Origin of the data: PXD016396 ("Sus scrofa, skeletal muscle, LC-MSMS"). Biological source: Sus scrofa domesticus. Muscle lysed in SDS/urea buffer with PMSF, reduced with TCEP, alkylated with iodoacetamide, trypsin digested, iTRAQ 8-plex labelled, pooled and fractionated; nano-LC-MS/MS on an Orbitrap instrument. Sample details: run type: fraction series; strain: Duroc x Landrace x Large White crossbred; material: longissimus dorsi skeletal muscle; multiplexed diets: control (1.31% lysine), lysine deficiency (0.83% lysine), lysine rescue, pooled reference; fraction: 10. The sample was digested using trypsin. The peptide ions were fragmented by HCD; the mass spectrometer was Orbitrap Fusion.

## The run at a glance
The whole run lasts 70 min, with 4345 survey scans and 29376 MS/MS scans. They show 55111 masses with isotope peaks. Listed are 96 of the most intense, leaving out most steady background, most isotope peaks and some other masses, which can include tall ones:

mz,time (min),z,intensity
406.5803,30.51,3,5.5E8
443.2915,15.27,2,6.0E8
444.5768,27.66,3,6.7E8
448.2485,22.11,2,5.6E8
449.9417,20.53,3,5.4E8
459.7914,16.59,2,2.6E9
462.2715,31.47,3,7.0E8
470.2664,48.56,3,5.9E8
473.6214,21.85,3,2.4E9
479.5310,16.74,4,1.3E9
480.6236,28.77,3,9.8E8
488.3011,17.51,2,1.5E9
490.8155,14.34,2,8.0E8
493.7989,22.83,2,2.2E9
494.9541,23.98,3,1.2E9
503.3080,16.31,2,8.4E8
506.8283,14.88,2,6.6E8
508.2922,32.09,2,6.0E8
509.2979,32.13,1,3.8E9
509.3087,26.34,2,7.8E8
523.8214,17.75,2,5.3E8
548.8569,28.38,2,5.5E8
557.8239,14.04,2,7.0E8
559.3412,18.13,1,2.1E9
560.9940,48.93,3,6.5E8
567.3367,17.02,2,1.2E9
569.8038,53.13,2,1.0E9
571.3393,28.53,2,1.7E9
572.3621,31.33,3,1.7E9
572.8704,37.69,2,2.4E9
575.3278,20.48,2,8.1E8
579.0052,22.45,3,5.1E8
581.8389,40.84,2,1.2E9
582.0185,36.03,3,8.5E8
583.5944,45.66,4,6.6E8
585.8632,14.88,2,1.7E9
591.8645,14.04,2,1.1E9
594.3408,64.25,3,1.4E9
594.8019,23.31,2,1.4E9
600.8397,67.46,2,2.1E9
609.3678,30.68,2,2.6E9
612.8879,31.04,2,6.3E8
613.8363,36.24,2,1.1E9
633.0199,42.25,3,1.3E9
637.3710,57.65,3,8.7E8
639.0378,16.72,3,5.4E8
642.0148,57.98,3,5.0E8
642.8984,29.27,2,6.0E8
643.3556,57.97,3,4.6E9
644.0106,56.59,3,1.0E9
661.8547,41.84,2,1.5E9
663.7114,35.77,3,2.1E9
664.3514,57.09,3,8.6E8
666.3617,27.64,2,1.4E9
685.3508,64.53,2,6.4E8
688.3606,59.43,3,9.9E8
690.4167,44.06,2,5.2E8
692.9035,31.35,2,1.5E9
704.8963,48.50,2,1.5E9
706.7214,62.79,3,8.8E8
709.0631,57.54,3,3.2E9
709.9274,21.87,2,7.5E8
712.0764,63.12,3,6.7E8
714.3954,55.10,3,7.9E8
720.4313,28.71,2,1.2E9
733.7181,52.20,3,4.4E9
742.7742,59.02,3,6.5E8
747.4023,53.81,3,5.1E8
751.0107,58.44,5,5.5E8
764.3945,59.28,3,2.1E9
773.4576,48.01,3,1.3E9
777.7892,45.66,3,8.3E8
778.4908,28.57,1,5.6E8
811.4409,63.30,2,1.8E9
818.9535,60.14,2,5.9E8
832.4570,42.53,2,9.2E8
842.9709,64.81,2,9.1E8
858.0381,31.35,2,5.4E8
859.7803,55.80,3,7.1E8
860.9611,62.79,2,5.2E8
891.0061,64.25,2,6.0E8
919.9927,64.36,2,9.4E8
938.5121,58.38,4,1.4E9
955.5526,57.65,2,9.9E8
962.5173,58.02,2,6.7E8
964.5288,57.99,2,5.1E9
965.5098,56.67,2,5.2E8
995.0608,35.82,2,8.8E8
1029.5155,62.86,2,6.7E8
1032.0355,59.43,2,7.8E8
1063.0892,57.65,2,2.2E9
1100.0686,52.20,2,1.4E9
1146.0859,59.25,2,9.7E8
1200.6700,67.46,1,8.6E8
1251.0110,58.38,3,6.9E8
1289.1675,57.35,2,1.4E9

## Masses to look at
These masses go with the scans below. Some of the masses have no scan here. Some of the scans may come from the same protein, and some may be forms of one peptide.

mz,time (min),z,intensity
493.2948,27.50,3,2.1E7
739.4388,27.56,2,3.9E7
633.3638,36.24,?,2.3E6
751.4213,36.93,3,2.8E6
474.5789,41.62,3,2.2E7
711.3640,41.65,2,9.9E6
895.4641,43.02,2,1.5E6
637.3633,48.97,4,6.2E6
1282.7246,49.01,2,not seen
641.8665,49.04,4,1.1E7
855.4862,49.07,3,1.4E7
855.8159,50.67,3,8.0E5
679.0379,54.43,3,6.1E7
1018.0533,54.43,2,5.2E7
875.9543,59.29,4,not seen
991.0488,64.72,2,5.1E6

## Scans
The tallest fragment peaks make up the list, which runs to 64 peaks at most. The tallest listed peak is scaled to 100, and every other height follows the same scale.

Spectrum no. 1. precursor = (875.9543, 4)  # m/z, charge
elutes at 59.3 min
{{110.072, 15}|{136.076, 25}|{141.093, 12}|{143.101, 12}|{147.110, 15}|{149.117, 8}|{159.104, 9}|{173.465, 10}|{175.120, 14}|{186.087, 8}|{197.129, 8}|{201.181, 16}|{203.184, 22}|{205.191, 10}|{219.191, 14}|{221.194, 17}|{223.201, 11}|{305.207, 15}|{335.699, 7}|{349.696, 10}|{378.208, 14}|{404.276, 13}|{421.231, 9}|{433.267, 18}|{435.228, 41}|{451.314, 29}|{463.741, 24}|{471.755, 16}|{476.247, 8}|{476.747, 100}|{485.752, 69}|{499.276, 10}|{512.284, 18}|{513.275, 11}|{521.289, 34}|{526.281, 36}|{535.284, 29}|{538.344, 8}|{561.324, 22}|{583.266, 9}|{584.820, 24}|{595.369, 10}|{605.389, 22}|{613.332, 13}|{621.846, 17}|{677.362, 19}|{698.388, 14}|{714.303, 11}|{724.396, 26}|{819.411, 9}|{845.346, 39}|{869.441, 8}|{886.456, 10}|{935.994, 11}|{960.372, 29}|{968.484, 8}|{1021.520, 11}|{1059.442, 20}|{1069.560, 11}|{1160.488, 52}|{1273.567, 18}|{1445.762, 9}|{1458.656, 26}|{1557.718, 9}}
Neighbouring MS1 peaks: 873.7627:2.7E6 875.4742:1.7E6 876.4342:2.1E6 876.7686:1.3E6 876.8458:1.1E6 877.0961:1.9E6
Best hit: [iTRAQ8plex]-TTGIVLDSGDGVTHNVPIYEGYALPHAIMR (confidence 0.60)
Protein: Actin, alpha skeletal muscle (ACTA1, P68137), if the peptide is right
Assigned peaks: 110.07 (immonium H), 136.08 (immonium Y), 175.12 (y(1)), 724.40 (y(6)), 886.46 (b(15)^2+), 935.99 (b(16)^2+)

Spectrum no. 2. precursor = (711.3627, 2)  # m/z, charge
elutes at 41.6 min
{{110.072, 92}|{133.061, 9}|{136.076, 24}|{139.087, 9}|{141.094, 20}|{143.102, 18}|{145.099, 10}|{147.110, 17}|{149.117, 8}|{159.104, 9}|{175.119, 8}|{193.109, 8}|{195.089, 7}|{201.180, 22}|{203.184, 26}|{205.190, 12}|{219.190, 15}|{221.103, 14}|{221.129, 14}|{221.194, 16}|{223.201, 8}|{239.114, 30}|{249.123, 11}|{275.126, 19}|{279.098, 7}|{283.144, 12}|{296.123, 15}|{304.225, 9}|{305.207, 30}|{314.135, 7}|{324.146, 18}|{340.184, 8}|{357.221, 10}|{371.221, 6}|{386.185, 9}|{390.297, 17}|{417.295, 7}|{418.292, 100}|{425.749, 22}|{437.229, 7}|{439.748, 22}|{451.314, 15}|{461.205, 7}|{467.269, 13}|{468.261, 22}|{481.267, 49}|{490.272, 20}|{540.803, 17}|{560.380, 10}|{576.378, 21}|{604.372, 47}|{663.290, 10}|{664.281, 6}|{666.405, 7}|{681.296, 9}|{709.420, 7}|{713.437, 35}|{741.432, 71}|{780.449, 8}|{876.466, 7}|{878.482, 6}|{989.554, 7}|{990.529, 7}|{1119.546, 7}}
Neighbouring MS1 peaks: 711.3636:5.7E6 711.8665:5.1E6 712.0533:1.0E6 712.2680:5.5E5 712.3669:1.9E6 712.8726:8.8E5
Best hit: [iTRAQ8plex]-IWHHTFYN (confidence 0.99)
Protein: Actin, alpha skeletal muscle (ACTA1, P68137) (or a close relative)
Assigned peaks: 110.07 (immonium H), 133.06 (y(1)), 136.08 (immonium Y), 221.10 (internal HT-18), 221.13 (internal TF-28), 239.11 (internal HT), 249.12 (internal TF), 275.13 (internal HH), 279.10 (y(2)-17), 296.12 (y(2)), 324.15 (internal WH), 390.30 (a(1)), 418.29 (b(1)), 439.75 (b(4)^2+), 461.21 (internal WHH), 481.27 (b(5)-18^2+), 490.27 (b(5)^2+), 576.38 (a(2)), 604.37 (b(2)), 663.29 (y(5)-18), 681.30 (y(5)), 713.44 (a(3)), 741.43 (b(3)), 878.48 (b(4))

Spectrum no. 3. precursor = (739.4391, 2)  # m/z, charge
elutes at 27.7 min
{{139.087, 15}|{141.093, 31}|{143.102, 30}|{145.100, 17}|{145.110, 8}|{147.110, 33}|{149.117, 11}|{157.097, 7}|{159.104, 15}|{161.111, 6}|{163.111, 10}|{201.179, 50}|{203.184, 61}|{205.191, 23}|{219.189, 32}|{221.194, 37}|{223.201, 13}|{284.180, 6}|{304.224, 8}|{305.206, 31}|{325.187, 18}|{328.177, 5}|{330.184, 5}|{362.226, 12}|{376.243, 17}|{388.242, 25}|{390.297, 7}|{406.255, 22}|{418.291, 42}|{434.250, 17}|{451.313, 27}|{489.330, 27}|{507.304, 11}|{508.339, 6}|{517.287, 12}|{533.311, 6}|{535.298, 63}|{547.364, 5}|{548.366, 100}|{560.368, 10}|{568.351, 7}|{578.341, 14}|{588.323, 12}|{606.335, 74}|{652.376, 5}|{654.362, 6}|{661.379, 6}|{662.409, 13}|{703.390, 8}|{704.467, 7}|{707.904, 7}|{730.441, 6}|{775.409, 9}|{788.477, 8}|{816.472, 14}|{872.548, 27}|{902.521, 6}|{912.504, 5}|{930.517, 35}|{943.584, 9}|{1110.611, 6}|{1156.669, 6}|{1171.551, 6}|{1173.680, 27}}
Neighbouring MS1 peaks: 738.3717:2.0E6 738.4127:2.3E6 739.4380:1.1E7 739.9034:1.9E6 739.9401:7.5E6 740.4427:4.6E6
Best hit: [iTRAQ8plex]-TEAPLNPK[iTRAQ8plex] (confidence 0.99)
Protein: Actin, alpha skeletal muscle (ACTA1, P68137) (or a close relative)
Assigned peaks: 325.19 (internal PLN), 388.24 (y(4)^2+), 406.26 (b(1)), 451.31 (y(1)), 507.30 (a(2)), 517.29 (b(2)-18), 535.30 (b(2)), 548.37 (y(2)), 578.34 (a(3)), 588.32 (b(3)-18), 606.34 (b(3)), 662.41 (y(3)), 703.39 (b(4)), 730.44 (prec-18^2+), 788.48 (a(5)), 816.47 (b(5)), 872.55 (y(5)), 902.52 (a(6)), 912.50 (b(6)-18), 930.52 (b(6)), 943.58 (y(6))

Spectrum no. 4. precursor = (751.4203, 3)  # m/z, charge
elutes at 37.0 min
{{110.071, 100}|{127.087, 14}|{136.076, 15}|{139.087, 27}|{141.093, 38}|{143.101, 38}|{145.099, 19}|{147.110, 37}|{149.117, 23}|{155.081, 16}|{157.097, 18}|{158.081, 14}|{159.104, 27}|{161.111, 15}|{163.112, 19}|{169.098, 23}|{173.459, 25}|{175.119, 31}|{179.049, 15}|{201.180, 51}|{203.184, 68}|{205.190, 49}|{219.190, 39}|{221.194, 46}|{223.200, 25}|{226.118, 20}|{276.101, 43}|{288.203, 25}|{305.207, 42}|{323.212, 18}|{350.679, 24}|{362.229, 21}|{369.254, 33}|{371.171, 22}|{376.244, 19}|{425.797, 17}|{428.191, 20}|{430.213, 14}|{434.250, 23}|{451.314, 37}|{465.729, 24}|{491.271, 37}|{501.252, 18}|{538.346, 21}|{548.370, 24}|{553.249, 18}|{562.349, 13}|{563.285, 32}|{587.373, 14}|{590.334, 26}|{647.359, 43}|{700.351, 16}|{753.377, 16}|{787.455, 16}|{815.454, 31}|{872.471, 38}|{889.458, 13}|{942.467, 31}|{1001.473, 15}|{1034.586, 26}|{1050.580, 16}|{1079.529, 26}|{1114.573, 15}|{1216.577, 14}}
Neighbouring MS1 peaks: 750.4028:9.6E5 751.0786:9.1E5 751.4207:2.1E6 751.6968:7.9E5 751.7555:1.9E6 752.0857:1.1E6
Best hit: [iTRAQ8plex]-K[iTRAQ8plex]IWHHTFYNELR (confidence 0.80)
Protein: Actin, alpha skeletal muscle (ACTA1, P68137) (or a close relative), if the peptide is right
Assigned peaks: 110.07 (immonium H), 136.08 (immonium Y), 175.12 (y(1)), 288.20 (y(2)), 369.25 (b(1)^2+), 425.80 (b(2)^2+), 587.37 (b(4)^2+), 942.47 (y(7)), 1079.53 (y(8)), 1216.58 (y(9))

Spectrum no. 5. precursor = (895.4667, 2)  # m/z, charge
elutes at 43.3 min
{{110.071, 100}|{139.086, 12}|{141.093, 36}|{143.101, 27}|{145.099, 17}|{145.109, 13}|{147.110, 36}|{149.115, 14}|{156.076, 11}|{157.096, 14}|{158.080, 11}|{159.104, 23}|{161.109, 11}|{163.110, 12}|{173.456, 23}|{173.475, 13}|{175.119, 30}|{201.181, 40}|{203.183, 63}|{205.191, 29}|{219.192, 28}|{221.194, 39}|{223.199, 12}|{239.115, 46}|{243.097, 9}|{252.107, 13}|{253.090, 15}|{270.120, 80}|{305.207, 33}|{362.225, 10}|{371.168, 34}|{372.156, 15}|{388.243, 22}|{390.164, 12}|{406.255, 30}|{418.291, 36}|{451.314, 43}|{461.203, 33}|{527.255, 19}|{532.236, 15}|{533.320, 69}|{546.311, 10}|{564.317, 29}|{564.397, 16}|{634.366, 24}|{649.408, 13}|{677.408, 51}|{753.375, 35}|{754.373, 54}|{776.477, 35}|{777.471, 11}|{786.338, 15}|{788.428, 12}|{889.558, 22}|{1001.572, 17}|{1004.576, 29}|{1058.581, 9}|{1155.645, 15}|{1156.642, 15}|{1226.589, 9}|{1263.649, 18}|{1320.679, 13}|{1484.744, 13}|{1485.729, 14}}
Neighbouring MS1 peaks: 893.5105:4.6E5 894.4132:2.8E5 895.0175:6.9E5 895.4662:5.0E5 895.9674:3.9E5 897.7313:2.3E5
Best hit: [iTRAQ8plex]-TTGIVLDSGDGVTHN (confidence 0.99)
Protein: Actin, alpha skeletal muscle (ACTA1, P68137)
Assigned peaks: 110.07 (immonium H), 252.11 (y(2)-18), 253.09 (y(2)-17), 270.12 (y(2)), 371.17 (y(3)), 406.26 (b(1)), 527.26 (y(5)), 546.31 (b(3)-18), 564.32 (b(3)), 677.41 (b(4)), 776.48 (b(5)), 786.34 (y(8)), 889.56 (b(6)), 1004.58 (b(7)), 1226.59 (y(12)), 1263.65 (b(10)), 1320.68 (b(11))

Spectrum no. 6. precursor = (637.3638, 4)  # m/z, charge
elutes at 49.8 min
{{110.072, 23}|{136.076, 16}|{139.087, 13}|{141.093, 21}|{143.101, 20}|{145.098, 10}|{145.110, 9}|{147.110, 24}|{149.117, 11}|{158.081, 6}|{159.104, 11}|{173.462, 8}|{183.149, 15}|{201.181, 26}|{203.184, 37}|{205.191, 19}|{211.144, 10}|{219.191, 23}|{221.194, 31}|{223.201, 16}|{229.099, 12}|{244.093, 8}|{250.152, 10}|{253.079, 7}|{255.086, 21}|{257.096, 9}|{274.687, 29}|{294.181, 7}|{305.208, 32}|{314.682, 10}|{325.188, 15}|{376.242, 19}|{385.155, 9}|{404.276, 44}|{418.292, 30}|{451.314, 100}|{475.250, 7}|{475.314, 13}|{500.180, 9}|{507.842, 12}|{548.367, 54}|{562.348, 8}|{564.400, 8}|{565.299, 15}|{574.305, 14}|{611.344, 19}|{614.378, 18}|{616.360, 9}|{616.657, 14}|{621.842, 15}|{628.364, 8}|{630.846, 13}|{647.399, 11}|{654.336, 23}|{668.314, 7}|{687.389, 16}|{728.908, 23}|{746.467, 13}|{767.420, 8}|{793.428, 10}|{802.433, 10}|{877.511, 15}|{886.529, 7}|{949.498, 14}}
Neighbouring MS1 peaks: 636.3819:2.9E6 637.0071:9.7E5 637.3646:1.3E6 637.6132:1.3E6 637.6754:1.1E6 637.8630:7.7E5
Best hit: [iTRAQ8plex]-VAPE[Dehydrated]EHPTLLTEAPLNPK[iTRAQ8plex] (confidence 0.45) / [iTRAQ8plex]-VAPEE[Dehydrated]HPTLLTEAPLNPK[iTRAQ8plex] (confidence 0.45)
Protein: Actin, alpha skeletal muscle (ACTA1, P68137)
Assigned peaks for the first candidate: 110.07 (immonium H), 274.69 (y(2)^2+), 305.21 (whole tag), 404.28 (b(1)), 451.31 (y(1)), 475.25 (b(6)^2+), 475.31 (b(2)), 548.37 (y(2)), 565.30 (b(8)-18^2+), 574.31 (b(8)^2+), 621.84 (b(9)-18^2+), 630.85 (b(9)^2+), 687.39 (b(10)^2+), 728.91 (b(11)-18^2+), 793.43 (b(12)-18^2+), 802.43 (b(12)^2+), 949.50 (b(6))

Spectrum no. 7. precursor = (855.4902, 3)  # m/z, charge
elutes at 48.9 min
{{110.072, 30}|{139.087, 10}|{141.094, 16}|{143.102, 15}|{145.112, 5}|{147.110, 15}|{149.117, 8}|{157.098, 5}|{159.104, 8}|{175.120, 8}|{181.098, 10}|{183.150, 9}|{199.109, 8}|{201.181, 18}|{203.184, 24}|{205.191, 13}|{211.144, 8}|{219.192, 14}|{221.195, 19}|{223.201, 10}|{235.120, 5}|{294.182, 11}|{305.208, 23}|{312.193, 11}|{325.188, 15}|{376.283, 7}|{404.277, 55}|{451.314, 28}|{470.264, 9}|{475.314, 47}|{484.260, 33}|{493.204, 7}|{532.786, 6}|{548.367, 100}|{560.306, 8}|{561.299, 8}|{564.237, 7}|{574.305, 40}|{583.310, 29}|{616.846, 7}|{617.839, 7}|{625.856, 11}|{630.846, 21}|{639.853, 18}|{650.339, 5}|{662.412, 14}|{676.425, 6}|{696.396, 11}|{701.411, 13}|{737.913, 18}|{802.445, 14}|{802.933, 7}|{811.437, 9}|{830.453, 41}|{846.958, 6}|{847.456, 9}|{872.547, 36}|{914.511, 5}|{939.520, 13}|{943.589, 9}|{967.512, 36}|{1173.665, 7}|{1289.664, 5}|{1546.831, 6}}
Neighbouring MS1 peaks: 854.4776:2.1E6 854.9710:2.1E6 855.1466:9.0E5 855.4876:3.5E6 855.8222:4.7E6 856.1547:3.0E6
Against scan 3, the neutral mass is about 1086.59 Da heavier. The peaks in common include that scan's y(1), y(2), y(3), y(5) and y(6).
Best hit: [iTRAQ8plex]-VAPEEHPTLLTEAPLNPK[iTRAQ8plex] (confidence 0.99)
Protein: Actin, alpha skeletal muscle (ACTA1, P68137)
Assigned peaks: 110.07 (immonium H), 181.10 (internal PT-18), 183.15 (internal PL-28), 199.11 (internal PT), 211.14 (internal PL), 235.12 (internal HP), 294.18 (internal PTL-18), 312.19 (internal PTL), 325.19 (internal PLN), 376.28 (a(1)), 404.28 (b(1)), 451.31 (y(1)), 475.31 (b(2)), 484.26 (b(6)^2+), 493.20 (internal PEEH), 532.79 (b(7)^2+), 548.37 (y(2)), 574.31 (b(8)-18^2+), 583.31 (b(8)^2+), 630.85 (b(9)-18^2+), 639.85 (b(9)^2+), 662.41 (y(3)), 696.40 (b(10)^2+), 701.41 (b(4)), 737.91 (b(11)-18^2+), 811.44 (b(12)^2+), 830.45 (b(5)), 846.96 (b(13)^2+), 847.46 (b(13)^2+ isotope), 872.55 (y(5)), 939.52 (a(6)), 943.59 (y(6)), 967.51 (b(6)), 1173.67 (y(8))

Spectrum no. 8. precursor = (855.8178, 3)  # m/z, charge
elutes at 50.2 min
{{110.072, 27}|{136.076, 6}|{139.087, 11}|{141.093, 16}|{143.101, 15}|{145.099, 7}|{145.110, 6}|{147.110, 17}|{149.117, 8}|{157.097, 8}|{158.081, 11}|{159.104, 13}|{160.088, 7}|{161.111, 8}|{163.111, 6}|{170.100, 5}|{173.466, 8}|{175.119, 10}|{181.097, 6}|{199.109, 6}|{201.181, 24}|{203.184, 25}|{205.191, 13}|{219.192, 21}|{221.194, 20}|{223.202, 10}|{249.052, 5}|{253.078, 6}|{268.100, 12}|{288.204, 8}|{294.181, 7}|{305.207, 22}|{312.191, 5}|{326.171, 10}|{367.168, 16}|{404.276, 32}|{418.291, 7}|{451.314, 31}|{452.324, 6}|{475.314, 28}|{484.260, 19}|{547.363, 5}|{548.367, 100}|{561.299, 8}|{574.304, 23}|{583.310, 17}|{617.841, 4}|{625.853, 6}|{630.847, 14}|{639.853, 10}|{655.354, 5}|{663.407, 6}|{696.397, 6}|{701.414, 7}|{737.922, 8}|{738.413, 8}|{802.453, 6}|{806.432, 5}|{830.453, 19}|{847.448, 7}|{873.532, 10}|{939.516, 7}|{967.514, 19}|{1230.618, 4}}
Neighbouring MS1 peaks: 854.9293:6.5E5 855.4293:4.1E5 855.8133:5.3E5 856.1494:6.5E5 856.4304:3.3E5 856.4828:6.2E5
Compared with scan 7, this peptide measures about 0.98 Da heavier. Shared peaks include scan 7's b(5), b(6), b(6)^2+, b(8)^2+, b(9)^2+, b(10)^2+, y(1) and y(2). Moved by the same mass: scan 7's y(3) to 663.41, y(5) to 873.53.
Best hit: [iTRAQ8plex]-VAPEEHPTLLTEAPLN[Deamidated]PK[iTRAQ8plex] (confidence 0.98)
Protein: Actin, alpha skeletal muscle (ACTA1, P68137)
Assigned peaks: 110.07 (immonium H), 181.10 (internal PT-18), 199.11 (internal PT), 294.18 (internal PTL-18), 312.19 (internal PTL), 326.17 (internal PLN[Deamidated]), 404.28 (b(1)), 451.31 (y(1)), 475.31 (b(2)), 484.26 (b(6)^2+), 548.37 (y(2)), 574.30 (b(8)-18^2+), 583.31 (b(8)^2+), 630.85 (b(9)-18^2+), 639.85 (b(9)^2+), 663.41 (y(3)), 696.40 (b(10)^2+), 701.41 (b(4)), 737.92 (b(11)-18^2+), 802.45 (a(5)), 830.45 (b(5)), 873.53 (y(5)), 939.52 (a(6)), 967.51 (b(6))

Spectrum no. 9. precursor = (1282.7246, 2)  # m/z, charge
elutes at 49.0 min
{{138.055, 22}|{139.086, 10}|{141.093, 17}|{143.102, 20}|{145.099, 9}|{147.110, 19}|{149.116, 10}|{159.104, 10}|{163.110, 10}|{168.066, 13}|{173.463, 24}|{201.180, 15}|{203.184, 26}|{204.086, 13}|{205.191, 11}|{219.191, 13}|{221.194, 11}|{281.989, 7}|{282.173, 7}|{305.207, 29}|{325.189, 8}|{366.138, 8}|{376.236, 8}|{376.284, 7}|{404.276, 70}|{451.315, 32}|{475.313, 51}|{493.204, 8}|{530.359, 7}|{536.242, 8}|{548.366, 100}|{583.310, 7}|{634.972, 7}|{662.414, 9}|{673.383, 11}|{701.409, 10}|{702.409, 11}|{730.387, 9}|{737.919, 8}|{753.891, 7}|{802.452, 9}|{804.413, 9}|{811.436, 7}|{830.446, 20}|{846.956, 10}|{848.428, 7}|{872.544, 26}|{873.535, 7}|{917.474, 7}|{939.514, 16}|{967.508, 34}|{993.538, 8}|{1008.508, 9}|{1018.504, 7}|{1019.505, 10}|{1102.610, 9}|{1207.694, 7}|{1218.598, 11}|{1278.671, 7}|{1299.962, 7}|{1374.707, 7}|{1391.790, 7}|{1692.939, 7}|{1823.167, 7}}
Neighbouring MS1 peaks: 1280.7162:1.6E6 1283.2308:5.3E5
The same neutral mass as scan 7, in a different charge state and at about the same time. The peaks in common include that scan's b(5), b(6), b(12)^2+, b(13)^2+, y(1), y(2), y(3) and y(5).
Best hit: [iTRAQ8plex]-VAPEEHPTLLTEAPLNPK[iTRAQ8plex] (confidence 0.99)
Protein: Actin, alpha skeletal muscle (ACTA1, P68137)
Assigned peaks: 376.28 (a(1)), 404.28 (b(1)), 451.32 (y(1)), 475.31 (b(2)), 493.20 (internal PEEH), 530.36 (y(2)-18), 548.37 (y(2)), 662.41 (y(3)), 701.41 (b(4)), 737.92 (b(11)-18^2+), 802.45 (a(5)), 811.44 (b(12)^2+), 830.45 (b(5)), 846.96 (b(13)^2+), 872.54 (y(5)), 939.51 (a(6)), 967.51 (b(6)), 1278.67 (b(9)), 1391.79 (b(10))

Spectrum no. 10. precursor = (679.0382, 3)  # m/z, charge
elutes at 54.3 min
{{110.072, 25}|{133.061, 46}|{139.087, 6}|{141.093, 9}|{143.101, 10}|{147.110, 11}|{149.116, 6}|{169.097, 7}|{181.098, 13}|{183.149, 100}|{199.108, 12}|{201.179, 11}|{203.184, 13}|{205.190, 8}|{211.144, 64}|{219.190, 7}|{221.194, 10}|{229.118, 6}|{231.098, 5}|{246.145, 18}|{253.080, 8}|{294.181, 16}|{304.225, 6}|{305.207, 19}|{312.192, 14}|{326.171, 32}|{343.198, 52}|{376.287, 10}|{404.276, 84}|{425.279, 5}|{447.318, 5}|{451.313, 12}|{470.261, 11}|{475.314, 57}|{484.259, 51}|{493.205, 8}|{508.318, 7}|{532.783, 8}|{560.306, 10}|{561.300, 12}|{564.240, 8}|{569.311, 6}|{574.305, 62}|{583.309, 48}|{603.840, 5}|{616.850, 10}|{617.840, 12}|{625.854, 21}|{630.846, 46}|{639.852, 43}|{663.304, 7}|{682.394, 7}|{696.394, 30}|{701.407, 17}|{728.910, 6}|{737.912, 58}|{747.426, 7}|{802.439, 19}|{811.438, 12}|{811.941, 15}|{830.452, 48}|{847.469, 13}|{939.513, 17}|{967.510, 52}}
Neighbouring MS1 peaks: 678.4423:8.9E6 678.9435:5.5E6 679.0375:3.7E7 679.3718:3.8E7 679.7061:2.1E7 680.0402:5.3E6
Compared with scan 9, this peptide measures about 529.34 Da lighter. The peaks in common include scan 9's b(1), b(2), b(4), b(5), b(6) and b(12)^2+. Shifted by that mass: that scan's y(5) to 343.20 (y(3) here).
Best hit: [iTRAQ8plex]-VAPEEHPTLLTEAPLN (confidence 0.99)
Protein: Actin, alpha skeletal muscle (ACTA1, P68137)
Assigned peaks: 110.07 (immonium H), 133.06 (y(1)), 169.10 (internal AP), 181.10 (internal PT-18), 183.15 (internal PL-28), 199.11 (internal PT), 211.14 (internal PL), 229.12 (y(2)-17), 231.10 (internal TE), 246.15 (y(2)), 294.18 (internal PTL-18), 312.19 (internal PTL), 326.17 (y(3)-17), 343.20 (y(3)), 376.29 (a(1)), 404.28 (b(1)), 447.32 (a(2)), 475.31 (b(2)), 484.26 (b(6)^2+), 493.21 (internal PEEH), 532.78 (b(7)^2+), 574.31 (b(8)-18^2+), 583.31 (b(8)^2+), 630.85 (b(9)-18^2+), 639.85 (b(9)^2+), 696.39 (b(10)^2+), 701.41 (b(4)), 737.91 (b(11)-18^2+), 802.44 (b(12)-18^2+), 811.44 (b(12)^2+), 811.94 (b(12)^2+ isotope), 830.45 (b(5)), 939.51 (a(6)), 967.51 (b(6))

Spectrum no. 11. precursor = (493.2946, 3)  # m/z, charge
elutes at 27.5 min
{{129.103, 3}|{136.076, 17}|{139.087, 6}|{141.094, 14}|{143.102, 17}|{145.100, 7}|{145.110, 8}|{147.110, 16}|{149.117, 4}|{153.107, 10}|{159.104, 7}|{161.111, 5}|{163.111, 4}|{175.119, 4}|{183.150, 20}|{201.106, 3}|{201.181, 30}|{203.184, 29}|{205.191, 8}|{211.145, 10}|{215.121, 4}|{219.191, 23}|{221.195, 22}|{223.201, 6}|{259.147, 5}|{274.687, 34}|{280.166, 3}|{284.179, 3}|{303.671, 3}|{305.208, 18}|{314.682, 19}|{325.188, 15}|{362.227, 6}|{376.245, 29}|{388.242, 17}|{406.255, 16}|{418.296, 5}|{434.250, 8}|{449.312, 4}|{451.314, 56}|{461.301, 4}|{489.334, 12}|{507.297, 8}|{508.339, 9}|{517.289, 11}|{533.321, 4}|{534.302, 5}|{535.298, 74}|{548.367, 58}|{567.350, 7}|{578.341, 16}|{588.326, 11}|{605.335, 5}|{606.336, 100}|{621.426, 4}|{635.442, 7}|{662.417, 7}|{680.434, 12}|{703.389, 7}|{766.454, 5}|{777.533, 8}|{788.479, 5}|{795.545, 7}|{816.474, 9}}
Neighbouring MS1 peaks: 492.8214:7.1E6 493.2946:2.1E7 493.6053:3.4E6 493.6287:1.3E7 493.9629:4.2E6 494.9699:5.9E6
Same neutral mass as scan 3, at another charge and at about the same time. The peaks in common include scan 3's b(1), b(2), b(3), b(4), b(5), y(1), y(2) and y(3).
Best hit: [iTRAQ8plex]-TEAPLNPK[iTRAQ8plex] (confidence 0.99)
Protein: Actin, alpha skeletal muscle (ACTA1, P68137) (or a close relative)
Assigned peaks: 183.15 (internal PL-28), 211.15 (internal PL), 274.69 (y(2)^2+), 305.21 (whole tag), 406.26 (b(1)), 451.31 (y(1)), 517.29 (b(2)-18), 535.30 (b(2)), 548.37 (y(2)), 578.34 (a(3)), 588.33 (b(3)-18), 606.34 (b(3)), 662.42 (y(3)), 703.39 (b(4)), 788.48 (a(5)), 816.47 (b(5))

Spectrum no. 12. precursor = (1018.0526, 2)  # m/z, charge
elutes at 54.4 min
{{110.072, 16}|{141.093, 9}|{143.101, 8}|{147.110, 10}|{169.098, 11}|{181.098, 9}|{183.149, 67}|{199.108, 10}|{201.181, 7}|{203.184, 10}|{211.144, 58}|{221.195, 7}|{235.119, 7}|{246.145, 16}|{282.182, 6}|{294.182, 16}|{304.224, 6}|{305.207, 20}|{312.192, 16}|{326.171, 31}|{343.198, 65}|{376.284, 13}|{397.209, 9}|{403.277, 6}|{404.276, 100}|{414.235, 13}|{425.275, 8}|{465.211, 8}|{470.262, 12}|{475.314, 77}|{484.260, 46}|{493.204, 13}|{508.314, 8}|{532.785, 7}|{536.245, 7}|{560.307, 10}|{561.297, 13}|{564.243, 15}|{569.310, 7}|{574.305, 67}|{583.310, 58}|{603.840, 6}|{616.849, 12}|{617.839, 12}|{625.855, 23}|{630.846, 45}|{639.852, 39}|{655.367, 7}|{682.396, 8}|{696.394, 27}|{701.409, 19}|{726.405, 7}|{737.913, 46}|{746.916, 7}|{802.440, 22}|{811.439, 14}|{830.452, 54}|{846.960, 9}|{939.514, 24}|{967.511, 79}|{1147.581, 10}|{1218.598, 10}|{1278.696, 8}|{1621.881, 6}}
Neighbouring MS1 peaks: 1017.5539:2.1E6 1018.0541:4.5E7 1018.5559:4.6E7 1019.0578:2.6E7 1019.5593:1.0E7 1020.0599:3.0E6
Same neutral mass as scan 10, in a different charge state and at about the same time. The peaks in common include that scan's b(5), b(6), b(8)^2+, b(9)^2+, b(10)^2+, b(12)^2+, y(2) and y(3).
Best hit: [iTRAQ8plex]-VAPEEHPTLLTEAPLN (confidence 0.99)
Protein: Actin, alpha skeletal muscle (ACTA1, P68137)
Assigned peaks: 110.07 (immonium H), 169.10 (internal AP), 181.10 (internal PT-18), 183.15 (internal PL-28), 199.11 (internal PT), 211.14 (internal PL), 235.12 (internal HP), 246.15 (y(2)), 282.18 (internal APL), 294.18 (internal PTL-18), 312.19 (internal PTL), 326.17 (y(3)-17), 343.20 (y(3)), 376.28 (a(1)), 397.21 (y(4)-17), 404.28 (b(1)), 414.24 (y(4)), 425.28 (internal PTLL), 465.21 (internal EHPT), 475.31 (b(2)), 493.20 (internal PEEH), 574.31 (b(8)-18^2+), 583.31 (b(8)^2+), 630.85 (b(9)-18^2+), 639.85 (b(9)^2+), 655.37 (internal PTLLTE), 696.39 (b(10)^2+), 701.41 (b(4)), 737.91 (b(11)-18^2+), 746.92 (b(11)^2+), 802.44 (b(12)-18^2+), 811.44 (b(12)^2+), 830.45 (b(5)), 846.96 (b(13)^2+), 939.51 (a(6)), 967.51 (b(6)), 1278.70 (b(9)), 1621.88 (b(12))

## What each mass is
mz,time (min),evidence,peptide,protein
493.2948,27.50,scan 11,[iTRAQ8plex]-TEAPLNPK[iTRAQ8plex],ACTA1 (or a close relative)
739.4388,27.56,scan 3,[iTRAQ8plex]-TEAPLNPK[iTRAQ8plex],ACTA1 (or a close relative)
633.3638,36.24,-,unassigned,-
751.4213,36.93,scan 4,[iTRAQ8plex]-K[iTRAQ8plex]IWHHTFYNELR (uncertain),"ACTA1 (or a close relative), if the peptide is right"
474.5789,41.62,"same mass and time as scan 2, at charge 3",[iTRAQ8plex]-IWHHTFYN,ACTA1 (or a close relative)
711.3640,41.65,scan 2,[iTRAQ8plex]-IWHHTFYN,ACTA1 (or a close relative)
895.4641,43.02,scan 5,[iTRAQ8plex]-TTGIVLDSGDGVTHN,ACTA1
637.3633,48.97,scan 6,[iTRAQ8plex]-VAPE[Dehydrated]EHPTLLTEAPLNPK[iTRAQ8plex] (site uncertain),ACTA1
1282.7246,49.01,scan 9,[iTRAQ8plex]-VAPEEHPTLLTEAPLNPK[iTRAQ8plex],ACTA1
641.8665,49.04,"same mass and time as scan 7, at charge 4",[iTRAQ8plex]-VAPEEHPTLLTEAPLNPK[iTRAQ8plex],ACTA1
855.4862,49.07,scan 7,[iTRAQ8plex]-VAPEEHPTLLTEAPLNPK[iTRAQ8plex],ACTA1
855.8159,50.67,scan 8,[iTRAQ8plex]-VAPEEHPTLLTEAPLN[Deamidated]PK[iTRAQ8plex],ACTA1
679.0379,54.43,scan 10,[iTRAQ8plex]-VAPEEHPTLLTEAPLN,ACTA1
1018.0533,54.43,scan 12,[iTRAQ8plex]-VAPEEHPTLLTEAPLN,ACTA1
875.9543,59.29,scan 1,[iTRAQ8plex]-TTGIVLDSGDGVTHNVPIYEGYALPHAIMR (uncertain),"ACTA1, if the peptide is right"
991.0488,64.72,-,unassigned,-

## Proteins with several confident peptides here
- Scans 2, 3, 5, 6, 7, 8, 9, 10, 11 and 12: 5 peptides of Actin, alpha skeletal muscle (ACTA1, P68137). These scans cover residues 87-94, 98-115 and 150-164 of its 377 residues. 2 of the peptides could also come from a close relative. Scans 1 and 4 may belong here too.